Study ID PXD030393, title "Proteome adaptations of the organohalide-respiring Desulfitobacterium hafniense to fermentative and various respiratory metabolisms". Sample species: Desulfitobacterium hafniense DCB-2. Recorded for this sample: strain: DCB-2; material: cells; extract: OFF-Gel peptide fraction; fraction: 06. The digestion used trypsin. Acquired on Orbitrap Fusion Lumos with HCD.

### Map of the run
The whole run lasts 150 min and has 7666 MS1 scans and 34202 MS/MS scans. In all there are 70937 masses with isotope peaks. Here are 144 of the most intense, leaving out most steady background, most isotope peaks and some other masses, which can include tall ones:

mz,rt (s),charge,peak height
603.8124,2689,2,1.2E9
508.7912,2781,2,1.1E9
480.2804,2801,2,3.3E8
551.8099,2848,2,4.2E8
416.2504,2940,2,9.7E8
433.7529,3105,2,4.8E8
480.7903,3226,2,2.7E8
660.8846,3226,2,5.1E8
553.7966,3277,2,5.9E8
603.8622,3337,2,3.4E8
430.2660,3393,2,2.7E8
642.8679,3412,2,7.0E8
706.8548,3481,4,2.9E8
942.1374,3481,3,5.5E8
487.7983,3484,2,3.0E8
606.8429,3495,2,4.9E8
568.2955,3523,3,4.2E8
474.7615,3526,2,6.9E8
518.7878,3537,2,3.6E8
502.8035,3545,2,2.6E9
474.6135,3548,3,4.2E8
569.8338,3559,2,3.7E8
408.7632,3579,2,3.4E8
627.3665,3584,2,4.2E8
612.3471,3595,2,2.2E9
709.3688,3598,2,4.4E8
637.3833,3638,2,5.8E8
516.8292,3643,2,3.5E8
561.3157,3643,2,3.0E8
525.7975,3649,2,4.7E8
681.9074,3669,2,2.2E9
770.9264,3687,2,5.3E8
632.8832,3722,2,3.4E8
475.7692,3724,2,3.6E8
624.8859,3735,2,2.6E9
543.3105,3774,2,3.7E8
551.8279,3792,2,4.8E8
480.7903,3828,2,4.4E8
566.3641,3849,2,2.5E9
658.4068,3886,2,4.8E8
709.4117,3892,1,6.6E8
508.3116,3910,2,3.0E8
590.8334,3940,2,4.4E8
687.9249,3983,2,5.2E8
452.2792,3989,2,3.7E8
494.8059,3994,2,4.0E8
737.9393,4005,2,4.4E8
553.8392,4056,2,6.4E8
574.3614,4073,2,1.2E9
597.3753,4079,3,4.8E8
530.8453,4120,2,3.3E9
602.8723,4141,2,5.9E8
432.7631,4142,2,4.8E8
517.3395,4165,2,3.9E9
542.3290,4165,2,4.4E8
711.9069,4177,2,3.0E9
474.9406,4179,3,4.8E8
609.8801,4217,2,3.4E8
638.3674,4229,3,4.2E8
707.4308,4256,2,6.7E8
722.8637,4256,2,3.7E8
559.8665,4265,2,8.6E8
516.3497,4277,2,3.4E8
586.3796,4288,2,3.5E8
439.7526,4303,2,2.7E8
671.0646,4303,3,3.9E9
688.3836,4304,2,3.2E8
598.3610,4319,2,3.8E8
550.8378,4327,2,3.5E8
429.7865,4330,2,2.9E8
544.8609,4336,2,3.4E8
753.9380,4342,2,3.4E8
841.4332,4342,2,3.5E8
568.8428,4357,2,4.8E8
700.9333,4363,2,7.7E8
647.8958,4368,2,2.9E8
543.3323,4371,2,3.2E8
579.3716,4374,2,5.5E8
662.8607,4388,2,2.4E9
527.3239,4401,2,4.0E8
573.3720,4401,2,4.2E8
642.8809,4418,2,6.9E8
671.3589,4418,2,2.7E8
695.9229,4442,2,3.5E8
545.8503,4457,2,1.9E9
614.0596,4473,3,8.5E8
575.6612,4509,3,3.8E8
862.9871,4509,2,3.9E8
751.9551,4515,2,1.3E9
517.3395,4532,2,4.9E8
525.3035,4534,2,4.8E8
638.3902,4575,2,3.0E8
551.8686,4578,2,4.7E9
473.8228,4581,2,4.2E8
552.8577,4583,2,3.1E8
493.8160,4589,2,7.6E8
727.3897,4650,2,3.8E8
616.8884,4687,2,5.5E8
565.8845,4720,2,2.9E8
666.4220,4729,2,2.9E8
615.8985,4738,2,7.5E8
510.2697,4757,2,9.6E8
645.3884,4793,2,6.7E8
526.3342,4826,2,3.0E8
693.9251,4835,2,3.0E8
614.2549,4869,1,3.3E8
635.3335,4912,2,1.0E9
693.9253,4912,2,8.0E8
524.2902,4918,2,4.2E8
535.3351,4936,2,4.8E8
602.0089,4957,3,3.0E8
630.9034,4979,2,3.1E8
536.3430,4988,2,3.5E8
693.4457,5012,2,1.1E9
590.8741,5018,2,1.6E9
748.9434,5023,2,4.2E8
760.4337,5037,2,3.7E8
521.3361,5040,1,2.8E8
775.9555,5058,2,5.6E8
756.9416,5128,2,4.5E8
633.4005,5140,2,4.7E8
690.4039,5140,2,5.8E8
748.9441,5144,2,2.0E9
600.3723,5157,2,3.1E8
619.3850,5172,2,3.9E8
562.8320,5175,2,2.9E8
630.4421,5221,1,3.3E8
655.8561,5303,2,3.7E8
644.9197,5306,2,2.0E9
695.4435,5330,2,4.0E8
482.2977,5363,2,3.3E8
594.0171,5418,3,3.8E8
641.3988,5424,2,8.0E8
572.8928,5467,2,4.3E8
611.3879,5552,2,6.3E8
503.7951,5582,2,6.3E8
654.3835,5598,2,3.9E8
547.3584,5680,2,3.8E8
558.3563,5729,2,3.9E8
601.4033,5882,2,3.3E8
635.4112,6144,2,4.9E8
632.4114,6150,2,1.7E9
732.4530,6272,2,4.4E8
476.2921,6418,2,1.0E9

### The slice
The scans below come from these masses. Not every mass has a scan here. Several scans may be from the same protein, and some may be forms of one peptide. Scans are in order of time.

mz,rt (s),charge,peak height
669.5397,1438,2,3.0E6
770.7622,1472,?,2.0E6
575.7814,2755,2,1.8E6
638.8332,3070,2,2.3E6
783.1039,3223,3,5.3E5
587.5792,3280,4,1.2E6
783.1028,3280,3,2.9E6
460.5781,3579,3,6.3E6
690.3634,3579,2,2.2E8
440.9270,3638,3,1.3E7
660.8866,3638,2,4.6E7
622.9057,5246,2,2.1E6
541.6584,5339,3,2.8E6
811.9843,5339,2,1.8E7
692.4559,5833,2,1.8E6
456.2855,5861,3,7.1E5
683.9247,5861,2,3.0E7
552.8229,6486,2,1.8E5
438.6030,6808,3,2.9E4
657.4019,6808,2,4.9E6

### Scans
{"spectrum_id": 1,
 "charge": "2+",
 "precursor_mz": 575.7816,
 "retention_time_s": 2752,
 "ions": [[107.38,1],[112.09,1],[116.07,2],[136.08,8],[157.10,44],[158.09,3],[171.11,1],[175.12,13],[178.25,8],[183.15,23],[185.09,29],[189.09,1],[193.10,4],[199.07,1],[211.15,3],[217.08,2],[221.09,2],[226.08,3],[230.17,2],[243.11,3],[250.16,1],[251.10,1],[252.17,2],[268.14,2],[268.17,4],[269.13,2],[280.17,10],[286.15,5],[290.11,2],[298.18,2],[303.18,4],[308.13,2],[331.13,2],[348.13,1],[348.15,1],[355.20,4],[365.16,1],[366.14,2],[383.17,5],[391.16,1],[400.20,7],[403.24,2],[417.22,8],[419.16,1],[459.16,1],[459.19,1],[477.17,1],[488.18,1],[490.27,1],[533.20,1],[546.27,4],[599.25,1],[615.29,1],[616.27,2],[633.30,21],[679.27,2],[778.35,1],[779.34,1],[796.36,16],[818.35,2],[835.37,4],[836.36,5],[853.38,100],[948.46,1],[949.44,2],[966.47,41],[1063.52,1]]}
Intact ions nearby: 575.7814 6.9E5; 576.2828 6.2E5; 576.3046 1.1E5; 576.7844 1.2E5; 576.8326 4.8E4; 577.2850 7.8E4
Peaks accounted for: 112.09 (immonium R-NH3), 136.08 (immonium Y), 157.10 (a2), 158.09 (y1-NH3), 171.11 (internal IG), 175.12 (y1), 183.15 (internal PI-CO), 185.09 (b2), 189.09 (internal SE-CO), 193.10 (internal GY-CO), 199.07 (internal SE-H2O), 211.15 (internal PI), 217.08 (internal SE), 221.09 (internal GY), 243.11 (internal NQ), 251.10 (internal YS), 268.17 (internal PIG), 280.17 (b3-H2O), 286.15 (y2-NH3), 290.11 (internal GYS-H2O), 298.18 (b3), 303.18 (y2), 308.13 (internal GYS), 331.13 (internal SEN), 355.20 (b4), 400.20 (y3-NH3), 417.22 (y3), 459.19 (internal SENQ), 546.27 (y4), 615.29 (y5-H2O), 616.27 (y5-NH3), 633.30 (y5), 778.35 (y6-H2O), 779.34 (y6-NH3), 796.36 (y6), 835.37 (y7-H2O), 836.36 (y7-NH3), 853.38 (y7), 948.46 (y8-H2O), 949.44 (y8-NH3), 966.47 (y8), 1063.52 (y9)
Peptide: SPIGYSENQR [almost certain]

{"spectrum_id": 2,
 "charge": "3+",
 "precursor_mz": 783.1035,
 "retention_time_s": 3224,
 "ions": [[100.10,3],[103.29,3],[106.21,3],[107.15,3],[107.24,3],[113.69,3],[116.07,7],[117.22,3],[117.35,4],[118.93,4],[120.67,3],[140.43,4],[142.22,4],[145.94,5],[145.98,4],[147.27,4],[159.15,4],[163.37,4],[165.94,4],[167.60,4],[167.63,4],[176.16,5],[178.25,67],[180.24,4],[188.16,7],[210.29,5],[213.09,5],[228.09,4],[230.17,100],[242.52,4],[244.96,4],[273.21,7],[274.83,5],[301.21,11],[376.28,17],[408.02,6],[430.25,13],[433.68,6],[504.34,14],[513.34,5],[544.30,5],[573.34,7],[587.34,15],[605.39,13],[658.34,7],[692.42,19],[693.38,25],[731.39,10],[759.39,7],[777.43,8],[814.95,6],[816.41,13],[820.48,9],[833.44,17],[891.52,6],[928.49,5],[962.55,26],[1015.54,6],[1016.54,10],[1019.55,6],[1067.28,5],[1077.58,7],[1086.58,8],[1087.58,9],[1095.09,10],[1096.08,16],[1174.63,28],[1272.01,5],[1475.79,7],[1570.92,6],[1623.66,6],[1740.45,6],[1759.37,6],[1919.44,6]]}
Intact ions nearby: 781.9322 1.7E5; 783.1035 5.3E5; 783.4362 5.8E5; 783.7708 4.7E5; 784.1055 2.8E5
Peaks accounted for: 230.17 (whole tag), 273.21 (a1), 301.21 (b1), 376.28 (y1), 430.25 (b2), 504.34 (y2), 544.30 (b3), 587.34 (b7++), 605.39 (y3), 658.34 (b4), 692.42 (y4), 693.38 (b9++), 731.39 (a5), 759.39 (b5), 777.43 (p-NH3+++), 816.41 (b6), 820.48 (y5), 891.52 (y6), 962.55 (y7), 1015.54 (y15-NH3++), 1077.58 (y8), 1174.63 (y9)
Peptide: (+229.16)-AQ(+0.98)NNTGK(+229.16)PDAAQSTQK(+229.16) [highly likely]

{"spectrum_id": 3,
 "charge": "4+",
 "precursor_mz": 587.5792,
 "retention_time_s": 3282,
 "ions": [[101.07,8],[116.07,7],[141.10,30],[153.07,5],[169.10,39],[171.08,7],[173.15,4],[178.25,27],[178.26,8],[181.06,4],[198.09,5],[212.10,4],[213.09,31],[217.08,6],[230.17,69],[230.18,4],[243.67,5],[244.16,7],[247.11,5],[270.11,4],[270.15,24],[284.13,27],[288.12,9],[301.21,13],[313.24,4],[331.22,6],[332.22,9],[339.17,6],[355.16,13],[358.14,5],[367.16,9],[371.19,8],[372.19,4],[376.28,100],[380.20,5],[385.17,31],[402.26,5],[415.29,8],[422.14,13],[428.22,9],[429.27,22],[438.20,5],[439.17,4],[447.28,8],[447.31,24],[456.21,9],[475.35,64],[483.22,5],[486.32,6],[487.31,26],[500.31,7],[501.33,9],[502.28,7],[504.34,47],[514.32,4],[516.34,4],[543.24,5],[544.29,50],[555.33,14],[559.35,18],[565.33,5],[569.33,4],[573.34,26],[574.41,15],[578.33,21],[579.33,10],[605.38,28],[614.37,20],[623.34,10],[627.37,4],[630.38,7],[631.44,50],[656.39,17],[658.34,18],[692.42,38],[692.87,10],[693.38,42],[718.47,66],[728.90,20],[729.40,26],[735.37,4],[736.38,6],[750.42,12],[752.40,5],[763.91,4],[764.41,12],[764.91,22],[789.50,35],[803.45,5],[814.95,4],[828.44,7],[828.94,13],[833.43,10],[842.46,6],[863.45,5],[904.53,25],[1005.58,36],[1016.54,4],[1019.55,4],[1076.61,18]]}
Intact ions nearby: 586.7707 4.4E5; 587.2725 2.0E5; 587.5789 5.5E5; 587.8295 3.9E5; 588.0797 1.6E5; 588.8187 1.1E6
The same neutral mass as scan 2, in a different charge state. A modification may sit on another residue here, which would move the fragments between the two sites. Recurring here: scan 2's b1, b3, b4, b9++, y1, y2, y3 and y4.
Peaks accounted for: 101.07 (immonium Q), 230.17 (whole tag), 244.16 (y2-NH3++), 284.13 (internal PDA), 301.21 (b1), 355.16 (internal PDAA), 376.28 (y1), 429.27 (b2), 483.22 (internal PDAAQ), 486.32 (y2-H2O), 487.31 (y2-NH3), 504.34 (y2), 516.34 (internal TGK(+229.16)), 544.29 (b3), 578.33 (b7-H2O++), 605.38 (y3), 627.37 (internal GK(+229.16)PD), 630.38 (internal NTGK(+229.16)), 658.34 (b4), 692.42 (y4), 693.38 (b9++), 728.90 (b10++), 729.40 (b10++ isotope), 764.41 (b11++), 764.91 (b11++ isotope), 803.45 (y5-NH3), 828.44 (b12++), 828.94 (b12++ isotope), 863.45 (b13-NH3++)
Peptide: (+229.16)-AQN(+0.98)NTGK(+229.16)PDAAQSTQK(+229.16) [highly likely]

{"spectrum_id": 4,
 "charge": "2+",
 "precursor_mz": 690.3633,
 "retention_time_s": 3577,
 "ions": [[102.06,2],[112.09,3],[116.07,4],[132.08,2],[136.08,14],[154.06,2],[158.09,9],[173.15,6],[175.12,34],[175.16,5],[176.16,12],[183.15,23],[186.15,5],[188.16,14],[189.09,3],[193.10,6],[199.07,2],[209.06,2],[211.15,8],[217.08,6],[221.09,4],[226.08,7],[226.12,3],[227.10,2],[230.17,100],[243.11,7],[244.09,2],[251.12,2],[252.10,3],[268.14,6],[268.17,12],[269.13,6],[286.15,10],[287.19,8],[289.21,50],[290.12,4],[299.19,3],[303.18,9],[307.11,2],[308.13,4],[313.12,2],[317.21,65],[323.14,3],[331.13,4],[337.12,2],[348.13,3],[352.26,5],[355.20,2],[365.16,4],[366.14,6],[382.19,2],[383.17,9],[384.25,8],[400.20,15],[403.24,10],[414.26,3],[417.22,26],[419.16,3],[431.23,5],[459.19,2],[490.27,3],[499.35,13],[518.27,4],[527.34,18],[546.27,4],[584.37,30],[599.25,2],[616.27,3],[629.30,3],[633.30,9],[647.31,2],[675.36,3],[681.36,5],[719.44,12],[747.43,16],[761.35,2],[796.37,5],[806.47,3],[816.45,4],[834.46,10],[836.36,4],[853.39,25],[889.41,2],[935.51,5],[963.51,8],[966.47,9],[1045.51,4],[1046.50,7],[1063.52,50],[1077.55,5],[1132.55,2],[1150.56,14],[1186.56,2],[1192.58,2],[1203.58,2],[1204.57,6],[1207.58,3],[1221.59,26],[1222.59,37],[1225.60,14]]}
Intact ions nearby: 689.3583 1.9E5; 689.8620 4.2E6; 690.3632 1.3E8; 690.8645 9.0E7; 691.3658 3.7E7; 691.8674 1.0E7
Compared with scan 1, this peptide measures about 229.16 Da heavier. The peaks in common include that scan's y2, y3, y4, y5, y6, y7, y8 and y9. Moved by the same mass: scan 1's b2 to 414.26, b3 to 527.34, b4 to 584.37.
Peaks accounted for: 102.06 (immonium E), 112.09 (immonium R-NH3), 136.08 (immonium Y), 158.09 (y1-NH3), 175.12 (y1), 183.15 (internal PI-CO), 189.09 (internal SE-CO), 193.10 (internal GY-CO), 199.07 (internal SE-H2O), 211.15 (internal PI), 217.08 (internal SE), 221.09 (internal GY), 226.08 (internal EN-H2O), 230.17 (whole tag), 243.11 (internal NQ), 244.09 (internal EN), 268.17 (internal PIG), 286.15 (y2-NH3), 289.21 (a1), 290.12 (internal GYS-H2O), 303.18 (y2), 308.13 (internal GYS), 313.12 (internal SEN-H2O), 317.21 (b1), 331.13 (internal SEN), 400.20 (y3-NH3), 414.26 (b2), 417.22 (y3), 431.23 (internal PIGY), 459.19 (internal SENQ), 499.35 (a3), 518.27 (internal PIGYS), 527.34 (b3), 546.27 (y4), 584.37 (b4), 616.27 (y5-NH3), 633.30 (y5), 647.31 (internal PIGYSE), 681.36 (p-H2O++), 719.44 (a5), 747.43 (b5), 796.37 (y6), 806.47 (a6), 816.45 (b6-H2O), 834.46 (b6), 836.36 (y7-NH3), 853.39 (y7), 935.51 (a7), 963.51 (b7), 966.47 (y8), 1045.51 (y9-H2O), 1046.50 (y9-NH3), 1063.52 (y9), 1077.55 (b8)
Peptide: (+229.16)-SPIGYSENQR [almost certain]

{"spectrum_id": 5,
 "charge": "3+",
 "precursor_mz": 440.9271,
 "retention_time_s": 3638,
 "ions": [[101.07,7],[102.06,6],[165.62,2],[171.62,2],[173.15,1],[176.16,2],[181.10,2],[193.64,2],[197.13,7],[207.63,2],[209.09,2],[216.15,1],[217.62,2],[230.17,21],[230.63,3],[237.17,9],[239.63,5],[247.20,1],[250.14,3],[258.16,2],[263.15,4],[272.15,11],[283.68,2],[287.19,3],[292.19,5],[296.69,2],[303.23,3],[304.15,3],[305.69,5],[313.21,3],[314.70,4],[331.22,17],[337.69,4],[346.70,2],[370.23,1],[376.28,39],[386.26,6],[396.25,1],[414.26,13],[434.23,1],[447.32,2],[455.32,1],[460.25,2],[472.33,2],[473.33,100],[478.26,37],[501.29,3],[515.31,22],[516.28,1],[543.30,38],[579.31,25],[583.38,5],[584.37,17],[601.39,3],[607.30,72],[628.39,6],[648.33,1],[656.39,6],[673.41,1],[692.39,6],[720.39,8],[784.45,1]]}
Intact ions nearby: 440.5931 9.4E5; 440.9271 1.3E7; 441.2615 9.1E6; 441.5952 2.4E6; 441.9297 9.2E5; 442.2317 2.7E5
Peaks accounted for: 101.07 (immonium Q), 102.06 (immonium E), 230.17 (whole tag), 237.17 (y2++), 303.23 (a1), 331.22 (b1), 376.28 (y1), 414.26 (b2-CH4SO), 455.32 (y2-H2O), 460.25 (b2-H2O), 473.33 (y2), 478.26 (b2), 543.30 (b3-CH4SO), 579.31 (a3), 583.38 (y3-H2O), 584.37 (y3-NH3), 601.39 (y3), 607.30 (b3), 656.39 (b4-CH4SO), 692.39 (a4), 720.39 (b4), 784.45 (b5-CH4SO)
Peptide: (+229.16)-TM(+15.99)EIQPK(+229.16) [almost certain]

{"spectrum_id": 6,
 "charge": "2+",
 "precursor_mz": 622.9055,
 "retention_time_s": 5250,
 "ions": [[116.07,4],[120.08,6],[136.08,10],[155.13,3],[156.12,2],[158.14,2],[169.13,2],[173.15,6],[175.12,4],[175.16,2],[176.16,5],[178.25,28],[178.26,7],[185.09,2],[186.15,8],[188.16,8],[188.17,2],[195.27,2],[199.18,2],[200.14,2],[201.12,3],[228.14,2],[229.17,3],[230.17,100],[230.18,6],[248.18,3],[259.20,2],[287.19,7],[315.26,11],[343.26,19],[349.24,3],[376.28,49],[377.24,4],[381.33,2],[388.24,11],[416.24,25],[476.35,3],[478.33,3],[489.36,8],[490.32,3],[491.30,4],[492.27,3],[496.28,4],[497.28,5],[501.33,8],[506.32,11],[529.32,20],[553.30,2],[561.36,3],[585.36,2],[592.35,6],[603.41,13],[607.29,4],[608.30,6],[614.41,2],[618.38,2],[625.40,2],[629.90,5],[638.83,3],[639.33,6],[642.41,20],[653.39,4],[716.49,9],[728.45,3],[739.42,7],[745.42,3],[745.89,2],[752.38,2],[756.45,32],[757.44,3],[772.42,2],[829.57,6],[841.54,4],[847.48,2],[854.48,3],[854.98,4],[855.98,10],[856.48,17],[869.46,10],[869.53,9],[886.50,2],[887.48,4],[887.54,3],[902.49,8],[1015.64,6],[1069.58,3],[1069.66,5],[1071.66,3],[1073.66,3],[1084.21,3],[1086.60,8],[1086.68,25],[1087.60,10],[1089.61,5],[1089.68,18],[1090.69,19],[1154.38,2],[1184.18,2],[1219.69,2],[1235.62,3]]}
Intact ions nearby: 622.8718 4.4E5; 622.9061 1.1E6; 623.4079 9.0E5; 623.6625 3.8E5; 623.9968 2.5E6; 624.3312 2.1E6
Peaks accounted for: 230.17 (whole tag), 259.20 (a1), 287.19 (b1), 376.28 (y1), 388.24 (a2), 416.24 (b2), 489.36 (y2), 501.33 (a3), 529.32 (b3), 603.41 (y3), 614.41 (a4), 642.41 (b4), 716.49 (y4), 728.45 (a5), 739.42 (b5-NH3), 756.45 (b5), 829.57 (y5), 841.54 (a6), 869.53 (b6)
Peptide: (+229.16)-GELLNIK(+229.16) [almost certain]

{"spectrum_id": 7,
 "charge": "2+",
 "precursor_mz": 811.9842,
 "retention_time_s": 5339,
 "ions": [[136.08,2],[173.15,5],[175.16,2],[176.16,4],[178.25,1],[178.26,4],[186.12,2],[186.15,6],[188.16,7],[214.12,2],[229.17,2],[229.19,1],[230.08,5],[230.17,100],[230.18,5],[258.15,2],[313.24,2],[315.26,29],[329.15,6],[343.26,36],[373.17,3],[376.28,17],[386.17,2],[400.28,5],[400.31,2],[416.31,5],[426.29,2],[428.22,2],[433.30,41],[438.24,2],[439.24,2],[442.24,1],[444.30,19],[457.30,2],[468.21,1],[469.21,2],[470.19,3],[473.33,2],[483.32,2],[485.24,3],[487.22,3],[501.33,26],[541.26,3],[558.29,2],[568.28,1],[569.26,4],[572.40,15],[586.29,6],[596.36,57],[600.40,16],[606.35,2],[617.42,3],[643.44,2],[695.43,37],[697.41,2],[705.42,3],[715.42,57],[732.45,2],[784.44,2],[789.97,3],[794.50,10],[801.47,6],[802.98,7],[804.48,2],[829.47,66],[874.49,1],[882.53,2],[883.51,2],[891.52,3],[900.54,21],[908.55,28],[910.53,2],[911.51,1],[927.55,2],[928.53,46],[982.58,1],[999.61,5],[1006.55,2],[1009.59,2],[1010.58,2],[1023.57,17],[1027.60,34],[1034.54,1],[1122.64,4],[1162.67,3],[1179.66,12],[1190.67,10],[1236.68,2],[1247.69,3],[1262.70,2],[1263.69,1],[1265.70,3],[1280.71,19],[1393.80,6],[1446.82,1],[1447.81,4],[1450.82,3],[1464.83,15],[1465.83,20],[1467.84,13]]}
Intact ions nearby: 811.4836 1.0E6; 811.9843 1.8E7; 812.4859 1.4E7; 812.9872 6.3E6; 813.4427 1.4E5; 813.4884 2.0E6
Peaks accounted for: 136.08 (immonium Y), 186.12 (internal NV-CO), 214.12 (internal NV), 230.08 (internal DN), 230.17 (whole tag), 258.15 (internal TGV), 315.26 (a1), 329.15 (internal VDN), 343.26 (b1), 373.17 (internal TGVD), 376.28 (y1), 386.17 (internal GVDN), 416.31 (a2), 426.29 (b2-H2O), 428.22 (internal VDNV), 433.30 (y2), 444.30 (b2), 473.33 (a3), 483.32 (b3-H2O), 501.33 (b3), 572.40 (a4), 596.36 (y3), 600.40 (b4), 695.43 (y4), 697.41 (b5-H2O), 715.42 (b5), 794.50 (y5), 801.47 (a6), 802.98 (p-H2O++), 829.47 (b6), 891.52 (y6-NH3), 900.54 (a7), 908.55 (y6), 910.53 (b7-H2O), 911.51 (b7-NH3), 928.53 (b7), 999.61 (a8), 1006.55 (y7-NH3), 1009.59 (b8-H2O), 1010.58 (b8-NH3), 1023.57 (y7), 1027.60 (b8), 1122.64 (y8), 1162.67 (a9), 1179.66 (y9), 1190.67 (b9), 1247.69 (b10), 1262.70 (y10-H2O), 1263.69 (y10-NH3), 1280.71 (y10)
Peptide: (+229.16)-LTGVDNVVYGK(+229.16) [almost certain]

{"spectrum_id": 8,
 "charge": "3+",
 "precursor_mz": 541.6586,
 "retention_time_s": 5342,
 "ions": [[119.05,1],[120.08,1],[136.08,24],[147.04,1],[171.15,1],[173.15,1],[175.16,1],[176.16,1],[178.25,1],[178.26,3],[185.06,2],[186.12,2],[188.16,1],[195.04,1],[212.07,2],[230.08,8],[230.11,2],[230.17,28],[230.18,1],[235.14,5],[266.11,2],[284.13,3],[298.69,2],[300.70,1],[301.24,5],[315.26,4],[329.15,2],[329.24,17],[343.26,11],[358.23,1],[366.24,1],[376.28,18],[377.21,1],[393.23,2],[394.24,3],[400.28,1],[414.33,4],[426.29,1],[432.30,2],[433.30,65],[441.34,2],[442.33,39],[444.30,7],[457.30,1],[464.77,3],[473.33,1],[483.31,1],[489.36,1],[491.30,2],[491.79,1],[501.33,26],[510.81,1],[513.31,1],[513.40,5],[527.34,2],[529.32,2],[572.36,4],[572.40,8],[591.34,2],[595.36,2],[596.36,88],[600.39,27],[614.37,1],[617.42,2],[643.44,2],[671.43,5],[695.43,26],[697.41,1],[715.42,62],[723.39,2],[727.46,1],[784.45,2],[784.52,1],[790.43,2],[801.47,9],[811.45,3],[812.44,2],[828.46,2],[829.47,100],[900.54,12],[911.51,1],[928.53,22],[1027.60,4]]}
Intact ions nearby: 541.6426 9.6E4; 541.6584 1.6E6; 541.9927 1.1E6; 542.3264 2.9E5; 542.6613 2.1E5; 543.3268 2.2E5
The same neutral mass as scan 7, at another charge and at about the same time. Recurring here: scan 7's b5, b6, b7, b8, y1, y2, y3 and y4.
Peaks accounted for: 136.08 (immonium Y), 230.08 (internal DN), 230.17 (whole tag), 298.69 (y3++), 315.26 (a1), 329.15 (internal VDN), 343.26 (b1), 376.28 (y1), 426.29 (b2-H2O), 433.30 (y2), 444.30 (b2), 473.33 (a3), 483.31 (b3-H2O), 501.33 (b3), 572.40 (a4), 596.36 (y3), 600.39 (b4), 695.43 (y4), 697.41 (b5-H2O), 715.42 (b5), 801.47 (a6), 811.45 (b6-H2O), 812.44 (b6-NH3), 829.47 (b6), 900.54 (a7), 911.51 (b7-NH3), 928.53 (b7), 1027.60 (b8)
Peptide: (+229.16)-LTGVDNVVYGK(+229.16) [almost certain]

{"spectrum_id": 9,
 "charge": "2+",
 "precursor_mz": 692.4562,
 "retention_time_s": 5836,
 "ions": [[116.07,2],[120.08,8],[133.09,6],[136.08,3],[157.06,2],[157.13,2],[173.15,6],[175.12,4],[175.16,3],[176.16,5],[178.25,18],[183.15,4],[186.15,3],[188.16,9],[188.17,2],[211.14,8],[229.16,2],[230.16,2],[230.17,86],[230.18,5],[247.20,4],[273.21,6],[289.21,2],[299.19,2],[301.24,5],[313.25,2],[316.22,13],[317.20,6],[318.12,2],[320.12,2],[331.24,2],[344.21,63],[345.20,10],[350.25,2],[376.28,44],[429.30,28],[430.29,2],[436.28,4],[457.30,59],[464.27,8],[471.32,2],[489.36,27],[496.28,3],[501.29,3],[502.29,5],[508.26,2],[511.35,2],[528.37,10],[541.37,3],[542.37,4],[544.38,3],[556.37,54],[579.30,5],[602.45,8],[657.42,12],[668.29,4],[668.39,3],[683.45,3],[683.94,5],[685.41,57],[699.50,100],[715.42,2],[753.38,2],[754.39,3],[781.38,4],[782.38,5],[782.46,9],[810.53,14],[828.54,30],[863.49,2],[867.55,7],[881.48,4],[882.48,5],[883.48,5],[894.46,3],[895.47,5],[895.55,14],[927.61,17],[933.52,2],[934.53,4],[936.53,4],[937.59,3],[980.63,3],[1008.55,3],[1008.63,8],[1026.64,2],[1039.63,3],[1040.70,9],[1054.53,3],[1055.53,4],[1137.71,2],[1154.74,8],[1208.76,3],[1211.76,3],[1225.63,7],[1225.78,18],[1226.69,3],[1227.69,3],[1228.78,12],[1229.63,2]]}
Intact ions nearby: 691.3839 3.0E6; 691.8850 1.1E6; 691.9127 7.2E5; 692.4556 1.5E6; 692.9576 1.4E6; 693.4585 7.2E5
Peaks accounted for: 183.15 (internal PL-CO), 211.14 (internal PL), 230.17 (whole tag), 316.22 (a1), 344.21 (b1), 350.25 (y4++), 376.28 (y1), 429.30 (a2), 457.30 (b2), 489.36 (y2), 528.37 (a3), 556.37 (b3), 602.45 (y3), 657.42 (a4), 668.39 (b4-NH3), 683.45 (p-H2O++), 683.94 (p-NH3++), 685.41 (b4), 699.50 (y4), 782.46 (b5), 810.53 (y5-H2O), 828.54 (y5), 867.55 (a6), 895.55 (b6), 927.61 (y6), 980.63 (a7), 1008.63 (b7), 1040.70 (y7)
Peptide: (+229.16)-NLVEPLLK(+229.16) [almost certain]

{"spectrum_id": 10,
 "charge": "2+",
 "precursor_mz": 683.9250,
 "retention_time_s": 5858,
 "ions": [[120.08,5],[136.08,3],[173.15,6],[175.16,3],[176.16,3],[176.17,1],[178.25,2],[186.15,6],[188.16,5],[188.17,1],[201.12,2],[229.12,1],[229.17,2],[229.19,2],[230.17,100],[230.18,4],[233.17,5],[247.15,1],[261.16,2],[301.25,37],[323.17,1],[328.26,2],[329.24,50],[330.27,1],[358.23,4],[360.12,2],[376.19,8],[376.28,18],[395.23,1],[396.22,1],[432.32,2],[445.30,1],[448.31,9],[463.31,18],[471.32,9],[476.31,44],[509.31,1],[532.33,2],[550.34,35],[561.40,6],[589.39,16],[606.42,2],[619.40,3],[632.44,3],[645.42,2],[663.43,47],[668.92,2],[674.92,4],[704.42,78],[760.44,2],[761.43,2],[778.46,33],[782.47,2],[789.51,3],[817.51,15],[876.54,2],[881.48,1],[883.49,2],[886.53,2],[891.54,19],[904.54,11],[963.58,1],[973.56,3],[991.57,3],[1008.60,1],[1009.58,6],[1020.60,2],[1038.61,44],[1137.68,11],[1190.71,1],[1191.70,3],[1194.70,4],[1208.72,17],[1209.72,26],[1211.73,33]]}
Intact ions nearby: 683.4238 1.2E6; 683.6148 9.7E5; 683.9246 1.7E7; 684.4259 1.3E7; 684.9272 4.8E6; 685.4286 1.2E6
Peaks accounted for: 120.08 (immonium F), 201.12 (internal IS), 229.12 (internal ID), 230.17 (whole tag), 233.17 (internal FI-CO), 261.16 (internal FI), 301.25 (a1), 329.24 (b1), 376.19 (internal FID), 376.28 (y1), 445.30 (y2-H2O), 448.31 (a2), 463.31 (y2), 476.31 (b2), 532.33 (y3-H2O), 550.34 (y3), 561.40 (a3), 589.39 (b3), 645.42 (y4-H2O), 663.43 (y4), 674.92 (p-H2O++), 704.42 (b4), 760.44 (y5-H2O), 761.43 (y5-NH3), 778.46 (y5), 789.51 (a5), 817.51 (b5), 876.54 (a6), 886.53 (b6-H2O), 891.54 (y6), 904.54 (b6), 963.58 (a7), 973.56 (b7-H2O), 991.57 (b7), 1020.60 (y7-H2O), 1038.61 (y7)
Peptide: (+229.16)-VFIDISSK(+229.16) [almost certain]

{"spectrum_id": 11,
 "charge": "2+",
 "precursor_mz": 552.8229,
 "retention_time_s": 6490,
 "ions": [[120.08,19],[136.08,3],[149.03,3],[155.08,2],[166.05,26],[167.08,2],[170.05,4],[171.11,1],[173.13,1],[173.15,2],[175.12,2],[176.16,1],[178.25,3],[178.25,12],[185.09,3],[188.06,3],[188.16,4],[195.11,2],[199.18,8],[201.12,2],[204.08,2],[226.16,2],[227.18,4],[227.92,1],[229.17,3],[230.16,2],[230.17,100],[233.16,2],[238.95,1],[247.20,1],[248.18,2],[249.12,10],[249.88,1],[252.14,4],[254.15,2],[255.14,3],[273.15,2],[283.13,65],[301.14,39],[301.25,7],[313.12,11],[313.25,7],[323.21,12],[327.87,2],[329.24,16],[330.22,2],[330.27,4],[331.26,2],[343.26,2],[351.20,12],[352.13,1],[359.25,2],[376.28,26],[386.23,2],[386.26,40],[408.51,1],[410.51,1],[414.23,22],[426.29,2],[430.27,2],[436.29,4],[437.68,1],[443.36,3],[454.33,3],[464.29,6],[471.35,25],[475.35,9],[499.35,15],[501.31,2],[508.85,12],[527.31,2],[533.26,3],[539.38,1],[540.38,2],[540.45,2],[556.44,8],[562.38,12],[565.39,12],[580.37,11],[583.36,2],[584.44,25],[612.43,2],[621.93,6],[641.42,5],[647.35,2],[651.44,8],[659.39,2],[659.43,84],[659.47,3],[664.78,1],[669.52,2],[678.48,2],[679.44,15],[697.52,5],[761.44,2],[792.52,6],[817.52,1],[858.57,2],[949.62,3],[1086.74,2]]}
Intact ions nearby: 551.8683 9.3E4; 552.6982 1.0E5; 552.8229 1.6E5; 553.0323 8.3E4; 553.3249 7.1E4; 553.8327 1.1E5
Peaks accounted for: 120.08 (immonium F), 166.05 (y1), 230.17 (whole tag), 249.12 (y2-CH4SO), 301.25 (a1), 313.12 (y2), 329.24 (b1), 426.29 (b2), 580.37 (b4), 651.44 (a5), 679.44 (b5), 792.52 (b6)
Peptide: (+229.16)-VPPGVLFM(+15.99) [more likely than not]

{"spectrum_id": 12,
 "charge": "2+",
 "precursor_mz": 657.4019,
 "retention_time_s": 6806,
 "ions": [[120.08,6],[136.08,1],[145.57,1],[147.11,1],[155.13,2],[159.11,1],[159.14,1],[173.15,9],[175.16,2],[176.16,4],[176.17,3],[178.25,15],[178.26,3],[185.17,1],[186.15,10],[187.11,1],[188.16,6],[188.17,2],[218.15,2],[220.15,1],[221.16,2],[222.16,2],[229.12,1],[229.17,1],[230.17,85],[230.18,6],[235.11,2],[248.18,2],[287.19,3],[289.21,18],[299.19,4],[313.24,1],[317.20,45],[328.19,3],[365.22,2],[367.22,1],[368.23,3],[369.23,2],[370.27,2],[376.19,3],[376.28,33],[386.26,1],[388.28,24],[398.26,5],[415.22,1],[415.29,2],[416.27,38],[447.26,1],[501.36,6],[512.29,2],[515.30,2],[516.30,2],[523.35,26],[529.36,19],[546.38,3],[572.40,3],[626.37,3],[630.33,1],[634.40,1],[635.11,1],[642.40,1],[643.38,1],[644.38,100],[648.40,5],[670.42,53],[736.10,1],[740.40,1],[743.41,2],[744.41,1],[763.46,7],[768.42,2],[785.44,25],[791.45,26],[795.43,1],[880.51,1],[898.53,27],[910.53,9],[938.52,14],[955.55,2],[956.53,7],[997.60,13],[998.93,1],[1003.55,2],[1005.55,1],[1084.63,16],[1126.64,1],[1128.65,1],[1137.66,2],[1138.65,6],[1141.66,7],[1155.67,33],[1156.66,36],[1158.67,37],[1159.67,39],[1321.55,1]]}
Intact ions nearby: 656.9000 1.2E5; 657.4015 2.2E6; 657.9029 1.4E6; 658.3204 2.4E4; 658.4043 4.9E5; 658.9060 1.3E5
Peaks accounted for: 120.08 (immonium F), 229.12 (internal LD), 230.17 (whole tag), 289.21 (a1), 317.20 (b1), 328.19 (internal VLD), 376.19 (internal LDF), 376.28 (y1), 388.28 (a2), 398.26 (b2-H2O), 416.27 (b2), 501.36 (a3), 523.35 (y2), 529.36 (b3), 626.37 (b4-H2O), 644.38 (b4), 648.40 (p-H2O++), 670.42 (y3), 763.46 (a5), 785.44 (y4), 791.45 (b5), 880.51 (y5-H2O), 898.53 (y5), 910.53 (a6), 938.52 (b6), 997.60 (y6)
Peptide: (+229.16)-SVLDFFK(+229.16) [almost certain]

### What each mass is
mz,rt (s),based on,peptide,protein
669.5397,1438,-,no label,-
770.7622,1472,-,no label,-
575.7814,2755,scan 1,SPIGYSENQR,rpmD
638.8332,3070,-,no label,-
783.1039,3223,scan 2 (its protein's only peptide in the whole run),(+229.16)-AQ(+0.98)NNTGK(+229.16)PDAAQSTQK(+229.16),60 kDa inner membrane insertion protein (B8G0L5) (rests on one peptide)
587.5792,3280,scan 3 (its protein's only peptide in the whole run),(+229.16)-AQN(+0.98)NTGK(+229.16)PDAAQSTQK(+229.16),60 kDa inner membrane insertion protein (B8G0L5) (rests on one peptide)
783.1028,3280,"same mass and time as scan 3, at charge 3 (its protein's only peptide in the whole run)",(+229.16)-AQN(+0.98)NTGK(+229.16)PDAAQSTQK(+229.16),60 kDa inner membrane insertion protein (B8G0L5) (rests on one peptide)
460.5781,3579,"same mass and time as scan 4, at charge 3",(+229.16)-SPIGYSENQR,rpmD
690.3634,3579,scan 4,(+229.16)-SPIGYSENQR,rpmD
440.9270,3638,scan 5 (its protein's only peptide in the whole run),(+229.16)-TM(+15.99)EIQPK(+229.16),60 kDa inner membrane insertion protein (B8G0L5) (rests on one peptide)
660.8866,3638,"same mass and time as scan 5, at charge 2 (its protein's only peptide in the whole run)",(+229.16)-TM(+15.99)EIQPK(+229.16),60 kDa inner membrane insertion protein (B8G0L5) (rests on one peptide)
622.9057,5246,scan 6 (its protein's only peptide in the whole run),(+229.16)-GELLNIK(+229.16),DNA polymerase beta domain protein region (B8FSG7) (rests on one peptide)
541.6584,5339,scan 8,(+229.16)-LTGVDNVVYGK(+229.16),Cell division protein FtsX (B8FYY4)
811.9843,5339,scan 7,(+229.16)-LTGVDNVVYGK(+229.16),Cell division protein FtsX (B8FYY4)
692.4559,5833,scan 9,(+229.16)-NLVEPLLK(+229.16),Cell division protein FtsX (B8FYY4)
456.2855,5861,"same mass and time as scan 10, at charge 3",(+229.16)-VFIDISSK(+229.16),Uncharacterized protein (B8FX14)
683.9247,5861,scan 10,(+229.16)-VFIDISSK(+229.16),Uncharacterized protein (B8FX14)
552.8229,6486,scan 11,(+229.16)-VPPGVLFM(+15.99) (uncertain),"Formate dehydrogenase, alpha subunit (B8FNS9), if the peptide is right"
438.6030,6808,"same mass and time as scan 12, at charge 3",(+229.16)-SVLDFFK(+229.16),"Formate dehydrogenase, alpha subunit (B8FNS9)"
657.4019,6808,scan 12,(+229.16)-SVLDFFK(+229.16),"Formate dehydrogenase, alpha subunit (B8FNS9)"

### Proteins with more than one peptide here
- Scans 2, 3 and 5: 2 peptides of 60 kDa inner membrane insertion protein (Dhaf_4959, B8G0L5). These scans cover residues 56-62 and 165-180 of its 231 residues.
- Scans 7, 8 and 9: 2 peptides of Cell division protein FtsX (Dhaf_4741, B8FYY4). These scans cover residues 145-163 of its 294 residues.